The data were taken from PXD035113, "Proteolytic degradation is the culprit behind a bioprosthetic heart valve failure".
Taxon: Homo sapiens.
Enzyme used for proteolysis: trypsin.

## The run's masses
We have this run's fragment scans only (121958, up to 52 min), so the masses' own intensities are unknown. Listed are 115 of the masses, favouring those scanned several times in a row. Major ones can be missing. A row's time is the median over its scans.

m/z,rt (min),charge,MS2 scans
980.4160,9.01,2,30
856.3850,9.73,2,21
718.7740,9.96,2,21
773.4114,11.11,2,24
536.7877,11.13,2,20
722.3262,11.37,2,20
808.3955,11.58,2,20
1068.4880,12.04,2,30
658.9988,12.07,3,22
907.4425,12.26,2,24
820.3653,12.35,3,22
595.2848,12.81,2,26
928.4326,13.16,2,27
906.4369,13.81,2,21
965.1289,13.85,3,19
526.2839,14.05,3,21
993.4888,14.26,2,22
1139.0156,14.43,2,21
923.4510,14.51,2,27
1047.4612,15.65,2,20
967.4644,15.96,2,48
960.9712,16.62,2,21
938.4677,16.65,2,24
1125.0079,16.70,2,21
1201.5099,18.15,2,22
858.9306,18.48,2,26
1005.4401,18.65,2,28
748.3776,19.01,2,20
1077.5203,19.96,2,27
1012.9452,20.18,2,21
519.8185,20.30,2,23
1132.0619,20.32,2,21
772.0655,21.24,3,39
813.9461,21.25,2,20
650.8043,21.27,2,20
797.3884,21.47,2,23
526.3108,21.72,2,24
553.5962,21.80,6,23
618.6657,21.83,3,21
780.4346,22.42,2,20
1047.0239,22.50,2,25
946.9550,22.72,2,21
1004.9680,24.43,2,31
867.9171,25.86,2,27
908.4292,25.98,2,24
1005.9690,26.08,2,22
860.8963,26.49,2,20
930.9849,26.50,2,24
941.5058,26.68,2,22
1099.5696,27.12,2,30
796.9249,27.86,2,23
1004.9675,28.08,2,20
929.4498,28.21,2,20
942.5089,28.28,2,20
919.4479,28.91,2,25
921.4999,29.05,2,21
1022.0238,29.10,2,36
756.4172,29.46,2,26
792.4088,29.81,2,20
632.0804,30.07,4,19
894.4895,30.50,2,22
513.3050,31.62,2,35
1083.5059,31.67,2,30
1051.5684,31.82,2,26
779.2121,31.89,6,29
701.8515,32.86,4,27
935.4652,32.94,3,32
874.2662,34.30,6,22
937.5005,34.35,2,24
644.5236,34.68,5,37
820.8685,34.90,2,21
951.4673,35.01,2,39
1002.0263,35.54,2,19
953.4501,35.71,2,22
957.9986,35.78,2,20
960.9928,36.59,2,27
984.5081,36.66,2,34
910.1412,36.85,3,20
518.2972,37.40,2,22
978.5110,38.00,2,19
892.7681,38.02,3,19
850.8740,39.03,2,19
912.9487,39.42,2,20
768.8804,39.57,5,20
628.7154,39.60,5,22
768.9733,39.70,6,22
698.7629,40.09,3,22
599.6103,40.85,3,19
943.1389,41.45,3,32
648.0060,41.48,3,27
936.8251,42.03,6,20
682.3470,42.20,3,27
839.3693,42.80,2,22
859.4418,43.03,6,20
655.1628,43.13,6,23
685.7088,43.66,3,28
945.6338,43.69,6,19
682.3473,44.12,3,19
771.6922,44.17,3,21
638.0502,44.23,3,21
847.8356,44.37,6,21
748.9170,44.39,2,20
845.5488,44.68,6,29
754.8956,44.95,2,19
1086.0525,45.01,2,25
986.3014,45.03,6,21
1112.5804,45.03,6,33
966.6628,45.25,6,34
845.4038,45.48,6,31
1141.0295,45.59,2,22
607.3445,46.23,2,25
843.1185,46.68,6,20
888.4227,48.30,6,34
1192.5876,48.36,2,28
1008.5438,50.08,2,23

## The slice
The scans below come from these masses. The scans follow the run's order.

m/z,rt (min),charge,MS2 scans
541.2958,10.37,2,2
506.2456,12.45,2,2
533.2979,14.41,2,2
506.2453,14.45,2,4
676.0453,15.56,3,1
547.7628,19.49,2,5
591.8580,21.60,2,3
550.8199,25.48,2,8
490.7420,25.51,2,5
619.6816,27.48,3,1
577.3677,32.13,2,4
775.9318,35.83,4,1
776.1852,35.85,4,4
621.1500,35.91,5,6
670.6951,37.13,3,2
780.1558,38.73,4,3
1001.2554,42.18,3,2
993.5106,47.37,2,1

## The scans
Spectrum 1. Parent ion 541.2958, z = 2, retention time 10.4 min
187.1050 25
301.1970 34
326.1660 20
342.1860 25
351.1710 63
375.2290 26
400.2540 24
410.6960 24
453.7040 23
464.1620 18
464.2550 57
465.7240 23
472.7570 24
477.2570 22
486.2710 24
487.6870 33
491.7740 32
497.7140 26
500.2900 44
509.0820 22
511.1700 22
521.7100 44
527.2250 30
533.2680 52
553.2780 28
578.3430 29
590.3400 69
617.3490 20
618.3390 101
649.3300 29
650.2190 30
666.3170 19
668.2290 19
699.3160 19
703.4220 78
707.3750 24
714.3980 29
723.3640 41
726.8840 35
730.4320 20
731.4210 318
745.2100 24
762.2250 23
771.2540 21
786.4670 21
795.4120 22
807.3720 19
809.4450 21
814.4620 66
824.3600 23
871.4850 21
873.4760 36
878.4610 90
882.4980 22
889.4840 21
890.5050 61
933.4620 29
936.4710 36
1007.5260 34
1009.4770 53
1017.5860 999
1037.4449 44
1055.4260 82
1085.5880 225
Possible sequences:
1. GRQYLIM(ox)GK, probability 98%
Ions assigned: 351.1710 [y3], 464.2550 [y4], 342.1860 [b3], 618.3390 [b5], 731.4210 [b6], 878.4610 [b7], 187.1050 [y2-NH3], 400.2540 [y4-CH4SO], 1007.5260 [y8-NH3], 714.3980 [b6-NH3], 814.4620 [b7-CH4SO], 871.4850 [b8-CH4SO], 590.3400 [a5]

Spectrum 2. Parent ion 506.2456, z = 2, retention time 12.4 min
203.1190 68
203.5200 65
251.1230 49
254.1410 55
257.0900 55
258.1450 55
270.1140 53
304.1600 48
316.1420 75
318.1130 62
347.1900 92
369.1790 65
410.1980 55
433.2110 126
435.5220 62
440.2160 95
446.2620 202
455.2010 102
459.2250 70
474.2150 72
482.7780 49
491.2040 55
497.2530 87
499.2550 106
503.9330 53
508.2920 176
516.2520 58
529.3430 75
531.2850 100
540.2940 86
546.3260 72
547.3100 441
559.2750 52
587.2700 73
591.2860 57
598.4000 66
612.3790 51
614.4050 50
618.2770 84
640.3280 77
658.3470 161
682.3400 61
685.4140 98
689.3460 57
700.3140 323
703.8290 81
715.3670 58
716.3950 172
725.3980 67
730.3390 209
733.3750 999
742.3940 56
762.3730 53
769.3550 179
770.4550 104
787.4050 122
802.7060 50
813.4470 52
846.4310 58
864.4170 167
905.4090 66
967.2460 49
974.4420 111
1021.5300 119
Possible sequences:
1. FME(cam)TVAEK, probability 75%
2. something else, probability 25%
Ions assigned: 347.1900 [y3], 446.2620 [y4], 547.3100 [y5], 733.3750 [y6], 864.4170 [y7], 258.1450 [y2-H2O], 715.3670 [y6-H2O], 251.1230 [a2]

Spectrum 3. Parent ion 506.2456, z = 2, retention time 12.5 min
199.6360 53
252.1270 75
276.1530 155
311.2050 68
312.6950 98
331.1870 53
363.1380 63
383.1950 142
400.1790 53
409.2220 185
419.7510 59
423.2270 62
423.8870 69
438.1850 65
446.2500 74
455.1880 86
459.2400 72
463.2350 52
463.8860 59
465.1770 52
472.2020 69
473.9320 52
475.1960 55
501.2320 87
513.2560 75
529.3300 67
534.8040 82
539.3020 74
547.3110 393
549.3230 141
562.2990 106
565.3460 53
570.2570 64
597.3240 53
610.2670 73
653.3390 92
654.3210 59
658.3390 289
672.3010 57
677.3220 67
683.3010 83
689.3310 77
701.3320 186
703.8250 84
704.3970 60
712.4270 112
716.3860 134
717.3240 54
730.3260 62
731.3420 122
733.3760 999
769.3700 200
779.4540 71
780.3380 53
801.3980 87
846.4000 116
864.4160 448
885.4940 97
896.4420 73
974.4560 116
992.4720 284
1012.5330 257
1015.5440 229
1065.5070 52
Possible sequences:
1. FME(cam)TVAEK, probability 85%
2. something else, probability 15%
Ions assigned: 276.1530 [y2], 547.3110 [y5], 733.3760 [y6], 864.4160 [y7], 465.1770 [b3], 846.4000 [y7-H2O]

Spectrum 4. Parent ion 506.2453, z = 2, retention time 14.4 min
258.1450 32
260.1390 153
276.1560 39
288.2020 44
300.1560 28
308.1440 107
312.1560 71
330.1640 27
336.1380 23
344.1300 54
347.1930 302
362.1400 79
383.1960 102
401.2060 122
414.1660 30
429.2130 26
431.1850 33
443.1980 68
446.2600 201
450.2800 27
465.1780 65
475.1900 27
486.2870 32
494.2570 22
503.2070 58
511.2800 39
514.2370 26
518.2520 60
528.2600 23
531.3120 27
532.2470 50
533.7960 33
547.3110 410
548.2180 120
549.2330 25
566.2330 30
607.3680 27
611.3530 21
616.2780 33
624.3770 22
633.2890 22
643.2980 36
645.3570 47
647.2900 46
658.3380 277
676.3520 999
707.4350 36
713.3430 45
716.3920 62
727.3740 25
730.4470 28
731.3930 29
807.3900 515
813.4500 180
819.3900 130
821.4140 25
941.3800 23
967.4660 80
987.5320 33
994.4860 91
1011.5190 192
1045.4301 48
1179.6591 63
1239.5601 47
The same precursor as scan 3, but 2 min later. A modification may sit on another residue here, which would move the fragments between the two sites. Shared peaks include that scan's b3, y2 and y5.
Possible sequences:
1. (cam)-FMETVAEK, probability 90%
Ions assigned: 276.1560 [y2], 347.1930 [y3], 446.2600 [y4], 547.3110 [y5], 676.3520 [y6], 807.3900 [y7], 336.1380 [b2], 465.1780 [b3], 566.2330 [b4], 258.1450 [y2-H2O], 330.1640 [y3-NH3], 658.3380 [y6-H2O], 548.2180 [b4-H2O], 647.2900 [b5-H2O], 308.1440 [a2], 300.1560 [internal-VAE], 344.1300 [internal-MET-H2O], 362.1400 [internal-MET], 401.2060 [internal-ETVA]

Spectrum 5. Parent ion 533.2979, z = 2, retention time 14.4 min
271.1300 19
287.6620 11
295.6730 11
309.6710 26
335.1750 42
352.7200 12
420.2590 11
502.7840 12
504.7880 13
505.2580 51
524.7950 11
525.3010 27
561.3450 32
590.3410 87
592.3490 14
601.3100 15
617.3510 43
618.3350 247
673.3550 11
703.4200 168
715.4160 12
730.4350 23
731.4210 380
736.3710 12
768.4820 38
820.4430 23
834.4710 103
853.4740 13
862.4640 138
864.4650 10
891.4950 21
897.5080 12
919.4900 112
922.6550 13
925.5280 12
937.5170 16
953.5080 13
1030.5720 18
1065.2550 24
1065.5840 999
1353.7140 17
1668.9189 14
Relative to scan 1, this peptide measures about 16.00 Da lighter. The peaks in common include scan 1's b5 and b6. Moved by the same mass: that scan's b7 to 862.4640, y3 to 335.1750.
Possible sequences:
1. GRQYLIMGK, probability 99%
Ions assigned: 335.1750 [y3], 561.3450 [y5], 504.7880 [y8^2+], 505.2580 [b4], 618.3350 [b5], 309.6710 [b5^2+], 731.4210 [b6], 862.4640 [b7], 919.4900 [b8], 601.3100 [b5-NH3], 590.3410 [a5], 834.4710 [a7], 891.4950 [a8], 1065.5840 [precursor]

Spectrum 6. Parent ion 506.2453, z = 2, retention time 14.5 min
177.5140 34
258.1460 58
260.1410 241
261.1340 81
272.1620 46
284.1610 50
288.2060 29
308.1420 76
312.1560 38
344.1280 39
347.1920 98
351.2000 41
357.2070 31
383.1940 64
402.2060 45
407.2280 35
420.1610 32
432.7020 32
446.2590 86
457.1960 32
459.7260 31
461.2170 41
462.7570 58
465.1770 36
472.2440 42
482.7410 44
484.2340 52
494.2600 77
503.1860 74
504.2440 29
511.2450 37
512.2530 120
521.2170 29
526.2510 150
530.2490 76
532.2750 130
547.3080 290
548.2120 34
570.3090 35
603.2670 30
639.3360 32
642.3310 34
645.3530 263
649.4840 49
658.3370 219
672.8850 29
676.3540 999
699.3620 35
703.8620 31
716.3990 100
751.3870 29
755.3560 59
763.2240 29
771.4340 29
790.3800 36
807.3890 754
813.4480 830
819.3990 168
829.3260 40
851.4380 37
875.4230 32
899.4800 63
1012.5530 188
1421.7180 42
Same precursor as scan 4 and at about the same time. Shared peaks include that scan's b3, y3, y4, y5, y6 and y7.
Possible sequences:
1. (cam)-FMETVAEK, probability 75%
2. something else, probability 25%
Ions assigned: 347.1920 [y3], 446.2590 [y4], 547.3080 [y5], 676.3540 [y6], 807.3890 [y7], 465.1770 [b3], 258.1460 [y2-H2O], 658.3370 [y6-H2O], 548.2120 [b4-H2O], 308.1420 [a2], 272.1620 [internal-TVA]

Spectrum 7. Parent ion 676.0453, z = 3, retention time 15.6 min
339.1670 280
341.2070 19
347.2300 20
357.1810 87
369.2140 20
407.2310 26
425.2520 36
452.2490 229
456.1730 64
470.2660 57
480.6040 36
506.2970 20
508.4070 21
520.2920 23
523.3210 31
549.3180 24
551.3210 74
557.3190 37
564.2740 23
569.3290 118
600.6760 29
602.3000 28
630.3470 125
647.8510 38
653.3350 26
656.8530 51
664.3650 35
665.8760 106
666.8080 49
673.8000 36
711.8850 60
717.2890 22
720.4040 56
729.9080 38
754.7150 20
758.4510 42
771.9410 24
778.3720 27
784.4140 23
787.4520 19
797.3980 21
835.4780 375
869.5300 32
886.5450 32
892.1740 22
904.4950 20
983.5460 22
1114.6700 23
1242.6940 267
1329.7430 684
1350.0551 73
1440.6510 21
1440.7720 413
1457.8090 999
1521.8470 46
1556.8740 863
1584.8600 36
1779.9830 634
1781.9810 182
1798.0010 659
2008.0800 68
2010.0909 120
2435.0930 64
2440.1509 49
Possible sequences:
1. EVQLVQSGAEVKKPGESLK, probability 99%
Ions assigned: 347.2300 [y3], 630.3470 [y6], 758.4510 [y7], 886.5450 [y8], 1242.6940 [y12], 1329.7430 [y13], 1457.8090 [y14], 1556.8740 [y15], 835.4780 [y16^2+], 557.3190 [y16^3+], 1798.0010 [y17], 357.1810 [b3], 470.2660 [b4], 569.3290 [b5], 784.4140 [b7], 549.3180 [y10-NH3^2+], 656.8530 [y13-NH3^2+], 1440.7720 [y14-NH3], 720.4040 [y14-H2O^2+], 1779.9830 [y17-H2O], 339.1670 [b3-H2O], 452.2490 [b4-H2O], 551.3210 [b5-H2O]

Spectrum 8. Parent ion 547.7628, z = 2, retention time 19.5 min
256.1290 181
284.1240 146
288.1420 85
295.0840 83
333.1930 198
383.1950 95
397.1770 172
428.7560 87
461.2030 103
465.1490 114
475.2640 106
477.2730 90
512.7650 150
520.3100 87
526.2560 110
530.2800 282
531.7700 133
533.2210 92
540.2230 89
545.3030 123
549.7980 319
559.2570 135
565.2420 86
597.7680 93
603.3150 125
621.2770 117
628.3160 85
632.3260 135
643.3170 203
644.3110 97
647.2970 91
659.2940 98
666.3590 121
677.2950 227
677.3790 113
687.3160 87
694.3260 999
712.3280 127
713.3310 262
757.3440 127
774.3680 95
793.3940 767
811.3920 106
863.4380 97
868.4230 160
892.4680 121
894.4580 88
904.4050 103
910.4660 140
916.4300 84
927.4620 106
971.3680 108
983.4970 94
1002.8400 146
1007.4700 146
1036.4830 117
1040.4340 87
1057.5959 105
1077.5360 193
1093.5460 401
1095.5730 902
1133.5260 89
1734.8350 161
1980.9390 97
Possible sequences: no confident match

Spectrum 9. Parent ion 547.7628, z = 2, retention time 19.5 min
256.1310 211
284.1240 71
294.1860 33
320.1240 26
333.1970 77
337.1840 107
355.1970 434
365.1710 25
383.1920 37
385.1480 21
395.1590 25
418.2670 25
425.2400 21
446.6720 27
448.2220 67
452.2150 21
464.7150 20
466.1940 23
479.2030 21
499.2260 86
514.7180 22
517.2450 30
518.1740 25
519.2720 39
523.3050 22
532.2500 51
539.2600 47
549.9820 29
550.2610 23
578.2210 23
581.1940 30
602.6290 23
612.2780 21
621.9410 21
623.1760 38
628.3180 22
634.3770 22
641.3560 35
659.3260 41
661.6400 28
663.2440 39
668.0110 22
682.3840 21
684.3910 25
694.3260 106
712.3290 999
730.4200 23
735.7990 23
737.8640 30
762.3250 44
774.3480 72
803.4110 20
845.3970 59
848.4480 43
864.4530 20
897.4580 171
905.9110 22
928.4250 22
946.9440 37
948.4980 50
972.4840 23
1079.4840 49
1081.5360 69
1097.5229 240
Possible sequences:
1. S(-h2o)DVVYTDWK, probability 45%
2. SD(-h2o)VVYTDWK, probability 40%
3. something else, probability 15%
Same sequence; the site is what is uncertain.
Ions assigned for the first candidate: 333.1970 [y2], 448.2220 [y3], 712.3290 [y5], 284.1240 [b3], 383.1920 [b4], 762.3250 [b7], 532.2500 [y4-NH3], 694.3260 [y5-H2O], 256.1310 [a3], 355.1970 [a4]

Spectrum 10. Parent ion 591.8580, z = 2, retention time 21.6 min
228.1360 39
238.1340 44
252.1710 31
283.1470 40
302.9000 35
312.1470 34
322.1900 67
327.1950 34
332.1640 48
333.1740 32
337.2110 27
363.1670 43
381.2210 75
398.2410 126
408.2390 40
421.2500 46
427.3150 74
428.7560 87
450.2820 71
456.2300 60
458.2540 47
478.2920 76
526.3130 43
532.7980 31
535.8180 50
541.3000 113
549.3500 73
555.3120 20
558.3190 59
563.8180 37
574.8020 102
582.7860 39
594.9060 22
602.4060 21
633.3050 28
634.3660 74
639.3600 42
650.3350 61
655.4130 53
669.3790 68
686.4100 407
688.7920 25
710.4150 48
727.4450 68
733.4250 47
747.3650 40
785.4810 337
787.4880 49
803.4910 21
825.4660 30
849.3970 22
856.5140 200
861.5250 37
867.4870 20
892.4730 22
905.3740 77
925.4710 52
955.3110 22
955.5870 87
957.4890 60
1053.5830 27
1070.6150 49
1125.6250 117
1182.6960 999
Possible sequences:
1. INVAVHVFRK, probability 99%
Ions assigned: 450.2820 [y3], 549.3500 [y4], 686.4100 [y5], 785.4810 [y6], 856.5140 [y7], 428.7560 [y7^2+], 955.5870 [y8], 478.2920 [y8^2+], 228.1360 [b2], 398.2410 [b4], 634.3660 [b6], 733.4250 [b7], 669.3790 [y5-NH3]

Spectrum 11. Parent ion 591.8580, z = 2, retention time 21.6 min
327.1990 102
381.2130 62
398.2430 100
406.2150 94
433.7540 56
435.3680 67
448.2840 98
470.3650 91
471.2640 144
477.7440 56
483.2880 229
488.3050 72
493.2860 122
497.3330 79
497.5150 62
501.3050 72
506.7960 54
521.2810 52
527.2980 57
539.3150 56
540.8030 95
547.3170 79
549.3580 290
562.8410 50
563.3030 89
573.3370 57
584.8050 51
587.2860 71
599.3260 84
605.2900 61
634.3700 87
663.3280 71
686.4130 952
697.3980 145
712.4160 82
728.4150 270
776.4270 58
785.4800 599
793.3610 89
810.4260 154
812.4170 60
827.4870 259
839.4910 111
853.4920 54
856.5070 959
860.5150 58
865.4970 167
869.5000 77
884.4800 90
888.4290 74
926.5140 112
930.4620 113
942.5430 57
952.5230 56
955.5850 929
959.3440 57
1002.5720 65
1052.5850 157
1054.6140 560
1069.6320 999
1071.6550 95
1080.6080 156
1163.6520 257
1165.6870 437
Same precursor as scan 10 and at about the same time. Shared peaks include scan 10's b4, b6, y4, y5, y6, y7 and y8.
Possible sequences:
1. INVAVHVFRK, probability 99%
Ions assigned: 549.3580 [y4], 686.4130 [y5], 785.4800 [y6], 856.5070 [y7], 955.5850 [y8], 1069.6320 [y9], 327.1990 [b3], 398.2430 [b4], 634.3700 [b6], 839.4910 [y7-NH3], 1052.5850 [y9-NH3], 381.2130 [b4-NH3]

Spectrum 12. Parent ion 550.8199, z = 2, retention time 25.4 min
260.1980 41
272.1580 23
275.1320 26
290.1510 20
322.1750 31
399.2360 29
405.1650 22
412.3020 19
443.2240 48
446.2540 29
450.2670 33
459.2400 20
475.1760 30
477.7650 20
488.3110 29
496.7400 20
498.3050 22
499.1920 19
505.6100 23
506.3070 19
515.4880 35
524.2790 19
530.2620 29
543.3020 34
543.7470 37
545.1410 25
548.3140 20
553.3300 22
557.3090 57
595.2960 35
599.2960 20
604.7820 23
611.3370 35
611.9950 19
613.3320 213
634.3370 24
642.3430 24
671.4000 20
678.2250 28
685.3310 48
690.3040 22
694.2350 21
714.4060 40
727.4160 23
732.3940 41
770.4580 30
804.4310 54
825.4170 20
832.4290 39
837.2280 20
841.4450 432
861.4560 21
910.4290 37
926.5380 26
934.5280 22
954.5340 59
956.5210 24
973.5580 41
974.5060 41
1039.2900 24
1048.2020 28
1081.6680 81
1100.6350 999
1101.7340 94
Possible sequences:
1. RLEVDIDIK, probability 40%
2. something else, probability 60%
Ions assigned: 260.1980 [y2], 488.3110 [y4], 399.2360 [b3], 498.3050 [b4], 613.3320 [b5], 841.4450 [b7], 954.5340 [b8], 477.7650 [b8^2+], 926.5380 [a8], 1100.6350 [precursor]

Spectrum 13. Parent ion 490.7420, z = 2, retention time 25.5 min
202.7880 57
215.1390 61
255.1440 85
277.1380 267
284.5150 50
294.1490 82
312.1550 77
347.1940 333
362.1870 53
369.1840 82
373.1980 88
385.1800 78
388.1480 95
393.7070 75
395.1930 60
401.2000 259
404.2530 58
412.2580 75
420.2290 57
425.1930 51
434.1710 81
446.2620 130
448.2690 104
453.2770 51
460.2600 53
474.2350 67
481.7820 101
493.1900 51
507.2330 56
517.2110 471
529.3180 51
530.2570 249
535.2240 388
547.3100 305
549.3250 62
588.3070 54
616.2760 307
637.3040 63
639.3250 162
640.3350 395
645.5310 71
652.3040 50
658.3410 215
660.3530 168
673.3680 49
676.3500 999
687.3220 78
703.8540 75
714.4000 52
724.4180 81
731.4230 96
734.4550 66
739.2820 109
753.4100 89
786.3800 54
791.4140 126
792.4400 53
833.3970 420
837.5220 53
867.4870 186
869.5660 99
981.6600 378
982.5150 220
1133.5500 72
Relative to scan 4, this peptide measures about 31.01 Da lighter. Shared peaks include that scan's y3, y4, y5 and y6. Moved by the same mass: that scan's b3 to 434.1710, b4 to 535.2240.
Possible sequences:
1. (+26)-FMETVAEK, probability 90%
Ions assigned: 347.1940 [y3], 446.2620 [y4], 547.3100 [y5], 676.3500 [y6], 434.1710 [b3], 535.2240 [b4], 658.3410 [y6-H2O], 395.1930 [y7-H2O^2+], 517.2110 [b4-H2O], 616.2760 [b5-H2O], 687.3220 [b6-H2O], 277.1380 [a2]

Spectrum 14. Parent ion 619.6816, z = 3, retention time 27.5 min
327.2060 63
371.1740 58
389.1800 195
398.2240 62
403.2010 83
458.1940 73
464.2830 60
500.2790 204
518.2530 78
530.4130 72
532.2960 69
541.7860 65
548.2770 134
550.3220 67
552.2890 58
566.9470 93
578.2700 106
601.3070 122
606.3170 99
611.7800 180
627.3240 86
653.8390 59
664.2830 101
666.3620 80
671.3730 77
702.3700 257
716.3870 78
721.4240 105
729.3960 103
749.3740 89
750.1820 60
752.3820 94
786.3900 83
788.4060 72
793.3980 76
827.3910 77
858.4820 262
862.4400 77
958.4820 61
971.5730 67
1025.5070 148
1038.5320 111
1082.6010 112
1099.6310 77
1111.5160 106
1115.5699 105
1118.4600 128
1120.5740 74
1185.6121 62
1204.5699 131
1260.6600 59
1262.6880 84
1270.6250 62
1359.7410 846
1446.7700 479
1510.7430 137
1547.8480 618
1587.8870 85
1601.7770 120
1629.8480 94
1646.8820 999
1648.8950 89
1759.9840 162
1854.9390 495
Possible sequences:
1. PIVTSPYQIHFTKTPK, probability 99%
Ions assigned: 721.4240 [y6], 858.4820 [y7], 971.5730 [y8], 1099.6310 [y9], 550.3220 [y9^2+], 1262.6880 [y10], 1359.7410 [y11], 1446.7700 [y12], 1547.8480 [y13], 1646.8820 [y14], 1759.9840 [y15], 327.2060 [y3-H2O], 1082.6010 [y9-NH3], 671.3730 [y11-H2O^2+], 1629.8480 [y14-NH3], 389.1800 [internal-PYQ], 786.3900 [internal-PYQIHF]

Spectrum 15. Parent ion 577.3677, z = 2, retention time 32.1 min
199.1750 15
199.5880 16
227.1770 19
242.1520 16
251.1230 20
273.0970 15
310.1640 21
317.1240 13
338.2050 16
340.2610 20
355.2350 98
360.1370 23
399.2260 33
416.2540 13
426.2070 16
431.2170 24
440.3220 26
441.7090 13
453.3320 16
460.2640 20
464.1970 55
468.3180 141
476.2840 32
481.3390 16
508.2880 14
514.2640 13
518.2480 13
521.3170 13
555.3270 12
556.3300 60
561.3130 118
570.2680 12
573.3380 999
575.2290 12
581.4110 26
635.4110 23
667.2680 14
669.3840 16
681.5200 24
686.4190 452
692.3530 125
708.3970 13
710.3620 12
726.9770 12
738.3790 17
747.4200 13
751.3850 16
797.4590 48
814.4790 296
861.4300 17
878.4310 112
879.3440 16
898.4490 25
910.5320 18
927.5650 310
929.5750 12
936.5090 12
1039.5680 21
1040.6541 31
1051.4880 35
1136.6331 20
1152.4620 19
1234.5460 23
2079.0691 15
Possible sequences:
1. LLLQIPSTIR, probability 99%
Ions assigned: 476.2840 [y4], 573.3380 [y5], 686.4190 [y6], 814.4790 [y7], 927.5650 [y8], 1040.6541 [y9], 227.1770 [b2], 340.2610 [b3], 468.3180 [b4], 581.4110 [b5], 555.3270 [y5-H2O], 669.3840 [y6-NH3], 797.4590 [y7-NH3], 399.2260 [y7-NH3^2+], 910.5320 [y8-NH3], 440.3220 [a4], 242.1520 [internal-LQ], 355.2350 [internal-LLQ]

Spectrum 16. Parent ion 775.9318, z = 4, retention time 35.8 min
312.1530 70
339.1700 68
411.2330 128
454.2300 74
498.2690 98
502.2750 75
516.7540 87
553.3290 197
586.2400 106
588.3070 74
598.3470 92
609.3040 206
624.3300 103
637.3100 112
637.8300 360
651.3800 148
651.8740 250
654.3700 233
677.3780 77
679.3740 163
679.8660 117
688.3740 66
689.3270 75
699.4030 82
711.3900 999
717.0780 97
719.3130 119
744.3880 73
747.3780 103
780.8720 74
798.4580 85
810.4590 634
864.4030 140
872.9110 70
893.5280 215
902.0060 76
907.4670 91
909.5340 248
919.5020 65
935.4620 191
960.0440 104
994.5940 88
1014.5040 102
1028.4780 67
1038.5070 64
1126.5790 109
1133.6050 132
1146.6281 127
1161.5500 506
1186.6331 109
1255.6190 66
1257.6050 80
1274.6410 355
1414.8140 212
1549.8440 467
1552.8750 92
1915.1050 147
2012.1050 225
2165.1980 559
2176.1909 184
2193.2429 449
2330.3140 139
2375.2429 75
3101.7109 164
Possible sequences:
1. (pyro)-QVRPIVGPFHAVLKLEM(ox)NYVVGGVVSHR, probability 90%
Ions assigned: 654.3700 [y6], 711.3900 [y7], 810.4590 [y8], 909.5340 [y9], 1186.6331 [y11], 699.4030 [b13^2+], 2012.1050 [b18-NH3]

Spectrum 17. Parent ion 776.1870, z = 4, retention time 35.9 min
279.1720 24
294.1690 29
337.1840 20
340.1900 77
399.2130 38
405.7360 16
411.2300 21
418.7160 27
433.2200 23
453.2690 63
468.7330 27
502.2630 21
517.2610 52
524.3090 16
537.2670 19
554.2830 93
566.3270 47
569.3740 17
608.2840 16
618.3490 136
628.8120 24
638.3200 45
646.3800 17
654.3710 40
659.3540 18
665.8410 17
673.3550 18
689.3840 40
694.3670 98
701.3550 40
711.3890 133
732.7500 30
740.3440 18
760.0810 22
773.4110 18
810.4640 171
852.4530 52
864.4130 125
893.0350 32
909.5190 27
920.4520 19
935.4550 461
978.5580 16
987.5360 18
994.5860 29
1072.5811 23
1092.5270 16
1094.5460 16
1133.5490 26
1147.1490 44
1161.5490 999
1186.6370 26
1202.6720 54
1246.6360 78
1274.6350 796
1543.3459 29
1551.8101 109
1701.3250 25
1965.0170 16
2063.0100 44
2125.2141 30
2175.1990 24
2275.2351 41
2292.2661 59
Relative to scan 16, this peptide measures about 1.02 Da heavier. Recurring here: scan 16's y6, y7, y8, y9 and y11.
Possible sequences:
1. QVRPIVGPFHAVLKLEMNYVVGGVVSHR, probability 90%
Ions assigned: 399.2130 [y3], 654.3710 [y6], 711.3890 [y7], 810.4640 [y8], 405.7360 [y8^2+], 909.5190 [y9], 1072.5811 [y10], 1186.6370 [y11], 994.5860 [b9], 566.3270 [b10^2+], 1202.6720 [b11], 893.0350 [b16^2+], 2292.2661 [b20], 294.1690 [y2-H2O], 694.3670 [y7-NH3], 2175.1990 [b19-H2O], 2275.2351 [b20-NH3]

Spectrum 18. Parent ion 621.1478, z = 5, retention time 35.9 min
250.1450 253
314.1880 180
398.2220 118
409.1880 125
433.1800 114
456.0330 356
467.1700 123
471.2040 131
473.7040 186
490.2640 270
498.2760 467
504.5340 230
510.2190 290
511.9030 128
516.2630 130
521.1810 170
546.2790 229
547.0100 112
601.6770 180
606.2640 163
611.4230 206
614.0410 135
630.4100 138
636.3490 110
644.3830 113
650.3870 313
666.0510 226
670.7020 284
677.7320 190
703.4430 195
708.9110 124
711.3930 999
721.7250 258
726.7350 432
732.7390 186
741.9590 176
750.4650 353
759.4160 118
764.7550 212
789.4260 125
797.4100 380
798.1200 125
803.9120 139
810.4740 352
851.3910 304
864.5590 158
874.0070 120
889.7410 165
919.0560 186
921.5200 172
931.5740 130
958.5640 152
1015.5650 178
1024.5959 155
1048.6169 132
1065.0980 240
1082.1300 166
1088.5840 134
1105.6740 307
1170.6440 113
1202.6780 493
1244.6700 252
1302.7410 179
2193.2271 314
The same neutral mass as scan 17, in a different charge state and at about the same time. Shared peaks include scan 17's b11, y7 and y8.
Possible sequences:
1. QVRPIVGPFHAVLKLEMNYVVGGVVSHR, probability 90%
Ions assigned: 498.2760 [y4], 711.3930 [y7], 810.4740 [y8], 750.4650 [b7], 1202.6780 [b11], 958.5640 [b17^2+], 1015.5650 [b18^2+], 2193.2271 [b19], 764.7550 [b20^3+], 1302.7410 [b24^2+], 636.3490 [y6-H2O], 1088.5840 [b19-NH3^2+], 1244.6700 [b23-NH3^2+]

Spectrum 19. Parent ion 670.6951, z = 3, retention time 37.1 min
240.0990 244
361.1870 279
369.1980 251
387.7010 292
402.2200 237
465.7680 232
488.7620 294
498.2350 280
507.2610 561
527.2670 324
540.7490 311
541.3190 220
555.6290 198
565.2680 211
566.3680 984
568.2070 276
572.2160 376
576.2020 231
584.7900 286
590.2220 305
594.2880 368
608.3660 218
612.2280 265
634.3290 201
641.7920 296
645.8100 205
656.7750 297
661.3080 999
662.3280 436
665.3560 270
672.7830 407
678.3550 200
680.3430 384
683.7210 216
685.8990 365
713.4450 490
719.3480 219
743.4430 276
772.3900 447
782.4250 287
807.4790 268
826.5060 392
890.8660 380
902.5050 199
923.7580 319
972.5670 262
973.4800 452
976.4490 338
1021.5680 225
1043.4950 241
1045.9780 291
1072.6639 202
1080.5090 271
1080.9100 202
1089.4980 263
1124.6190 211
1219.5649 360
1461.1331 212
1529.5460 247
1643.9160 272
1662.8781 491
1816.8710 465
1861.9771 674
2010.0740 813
Possible sequences:
1. FTVDRPFLFLIYEH(cam)R, probability 40%
2. something else, probability 60%
Ions assigned: 369.1980 [y2], 498.2350 [y3], 661.3080 [y4], 387.7010 [y5^2+], 1662.8781 [y12], 488.7620 [b8^2+]

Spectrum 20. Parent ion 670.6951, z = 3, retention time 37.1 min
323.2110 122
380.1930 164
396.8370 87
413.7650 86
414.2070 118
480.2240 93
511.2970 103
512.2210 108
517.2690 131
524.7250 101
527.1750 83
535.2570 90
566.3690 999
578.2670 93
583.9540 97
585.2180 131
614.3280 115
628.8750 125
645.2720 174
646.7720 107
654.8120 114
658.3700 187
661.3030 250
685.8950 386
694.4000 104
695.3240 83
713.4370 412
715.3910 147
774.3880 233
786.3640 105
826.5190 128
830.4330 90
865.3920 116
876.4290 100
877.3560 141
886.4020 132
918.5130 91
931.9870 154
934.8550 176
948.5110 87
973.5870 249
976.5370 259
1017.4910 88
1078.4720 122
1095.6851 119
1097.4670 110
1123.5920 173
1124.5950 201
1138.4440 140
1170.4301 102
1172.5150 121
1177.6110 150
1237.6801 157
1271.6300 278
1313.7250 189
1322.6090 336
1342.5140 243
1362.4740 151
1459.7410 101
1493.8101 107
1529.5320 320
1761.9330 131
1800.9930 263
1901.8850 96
Possible sequences:
1. FTVDRPFLFLIYEH(cam)R, probability 25%
2. FTVDRPFLFLIYE(cam)HR, probability 10%
3. something else, probability 65%
Same sequence; the site is what is uncertain.
Ions assigned for the first candidate: 661.3030 [y4], 774.3880 [y5], 1761.9330 [y13], 931.9870 [y14^2+], 976.5370 [b8], 1123.5920 [b9], 480.2240 [y3-H2O], 1124.5950 [b9 isotope]

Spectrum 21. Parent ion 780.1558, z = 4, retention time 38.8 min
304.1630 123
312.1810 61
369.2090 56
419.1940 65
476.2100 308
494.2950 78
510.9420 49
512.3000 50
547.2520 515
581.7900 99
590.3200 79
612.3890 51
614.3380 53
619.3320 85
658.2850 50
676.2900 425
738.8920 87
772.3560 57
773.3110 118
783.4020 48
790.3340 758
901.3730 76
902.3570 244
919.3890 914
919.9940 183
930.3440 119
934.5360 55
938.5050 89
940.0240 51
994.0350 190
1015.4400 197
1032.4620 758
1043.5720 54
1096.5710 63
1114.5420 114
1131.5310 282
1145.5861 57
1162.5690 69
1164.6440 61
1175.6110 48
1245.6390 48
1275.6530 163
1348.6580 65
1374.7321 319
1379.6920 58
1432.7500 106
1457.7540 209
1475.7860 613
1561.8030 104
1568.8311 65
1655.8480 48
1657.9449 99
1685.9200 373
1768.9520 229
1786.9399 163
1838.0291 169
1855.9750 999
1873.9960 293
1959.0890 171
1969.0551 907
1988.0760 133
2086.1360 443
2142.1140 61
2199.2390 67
Possible sequences:
1. SILQMSLDHHIVTPLTSLVIENEAGDER, probability 99%
Ions assigned: 304.1630 [y2], 419.1940 [y3], 476.2100 [y4], 547.2520 [y5], 676.2900 [y6], 790.3340 [y7], 919.3890 [y8], 1032.4620 [y9], 1131.5310 [y10], 1162.5690 [b10], 581.7900 [b10^2+], 1275.6530 [b11], 1374.7321 [b12], 1475.7860 [b13], 1685.9200 [b15], 1786.9399 [b16], 1873.9960 [b17], 994.0350 [b18^2+], 2086.1360 [b19], 1043.5720 [b19^2+], 2199.2390 [b20], 1164.6440 [b21^2+], 658.2850 [y6-H2O], 773.3110 [y7-NH3], 901.3730 [y8-H2O], 902.3570 [y8-NH3], 1015.4400 [y9-NH3], 1457.7540 [b13-H2O], 1768.9520 [b16-H2O], 1855.9750 [b17-H2O], 1969.0551 [b18-H2O]

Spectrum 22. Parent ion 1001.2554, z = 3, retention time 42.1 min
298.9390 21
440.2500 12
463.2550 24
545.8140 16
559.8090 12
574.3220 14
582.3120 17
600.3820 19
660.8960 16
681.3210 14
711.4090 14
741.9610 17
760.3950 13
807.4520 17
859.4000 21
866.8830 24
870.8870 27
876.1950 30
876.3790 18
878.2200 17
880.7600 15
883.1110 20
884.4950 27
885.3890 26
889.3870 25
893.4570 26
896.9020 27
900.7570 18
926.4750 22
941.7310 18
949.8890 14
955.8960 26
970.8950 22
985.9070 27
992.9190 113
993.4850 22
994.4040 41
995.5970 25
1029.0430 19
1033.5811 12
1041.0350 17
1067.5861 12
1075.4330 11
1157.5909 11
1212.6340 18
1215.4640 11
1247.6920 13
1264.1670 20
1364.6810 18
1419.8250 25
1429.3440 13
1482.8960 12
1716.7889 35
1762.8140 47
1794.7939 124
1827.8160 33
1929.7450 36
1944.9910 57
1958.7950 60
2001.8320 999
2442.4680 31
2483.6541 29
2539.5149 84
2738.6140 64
Possible sequences:
1. YVLSPYK(cam)LNLVATPLFLKPGIPYPIK, probability 35%
2. something else, probability 65%
Ions assigned: 1482.8960 [y13], 741.9610 [y13^2+], 2442.4680 [y21], 2539.5149 [y22], 1419.8250 [y25^2+], 463.2550 [b4], 995.5970 [precursor-NH3^3+]

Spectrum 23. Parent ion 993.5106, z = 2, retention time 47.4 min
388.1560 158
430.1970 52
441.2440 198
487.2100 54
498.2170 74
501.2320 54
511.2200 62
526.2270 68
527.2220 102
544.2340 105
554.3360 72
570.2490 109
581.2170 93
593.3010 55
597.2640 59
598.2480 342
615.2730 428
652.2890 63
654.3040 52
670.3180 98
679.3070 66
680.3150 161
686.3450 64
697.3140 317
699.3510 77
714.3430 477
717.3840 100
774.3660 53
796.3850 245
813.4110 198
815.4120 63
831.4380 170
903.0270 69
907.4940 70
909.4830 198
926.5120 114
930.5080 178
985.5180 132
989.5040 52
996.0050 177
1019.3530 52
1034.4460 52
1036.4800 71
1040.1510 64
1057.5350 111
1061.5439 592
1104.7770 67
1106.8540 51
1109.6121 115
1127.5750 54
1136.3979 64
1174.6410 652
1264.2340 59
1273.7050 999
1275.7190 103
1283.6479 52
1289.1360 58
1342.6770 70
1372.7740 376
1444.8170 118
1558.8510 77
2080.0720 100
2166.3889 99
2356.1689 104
Possible sequences: unidentified

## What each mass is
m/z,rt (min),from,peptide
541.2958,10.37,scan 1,GRQYLIM(ox)GK
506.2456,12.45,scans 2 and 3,FME(cam)TVAEK
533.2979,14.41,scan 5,GRQYLIMGK
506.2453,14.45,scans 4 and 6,(cam)-FMETVAEK
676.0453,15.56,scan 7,EVQLVQSGAEVKKPGESLK
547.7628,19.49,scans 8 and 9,S(-h2o)DVVYTDWK (site uncertain)
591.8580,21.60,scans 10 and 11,INVAVHVFRK
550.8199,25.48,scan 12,RLEVDIDIK (only a guess)
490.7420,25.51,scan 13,(+26)-FMETVAEK
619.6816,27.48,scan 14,PIVTSPYQIHFTKTPK
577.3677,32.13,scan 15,LLLQIPSTIR
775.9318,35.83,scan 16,(pyro)-QVRPIVGPFHAVLKLEM(ox)NYVVGGVVSHR
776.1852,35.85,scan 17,QVRPIVGPFHAVLKLEMNYVVGGVVSHR
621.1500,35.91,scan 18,QVRPIVGPFHAVLKLEMNYVVGGVVSHR
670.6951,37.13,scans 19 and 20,FTVDRPFLFLIYEH(cam)R (only a guess)
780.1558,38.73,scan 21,SILQMSLDHHIVTPLTSLVIENEAGDER
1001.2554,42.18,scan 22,YVLSPYK(cam)LNLVATPLFLKPGIPYPIK (only a guess)
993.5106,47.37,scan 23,unassigned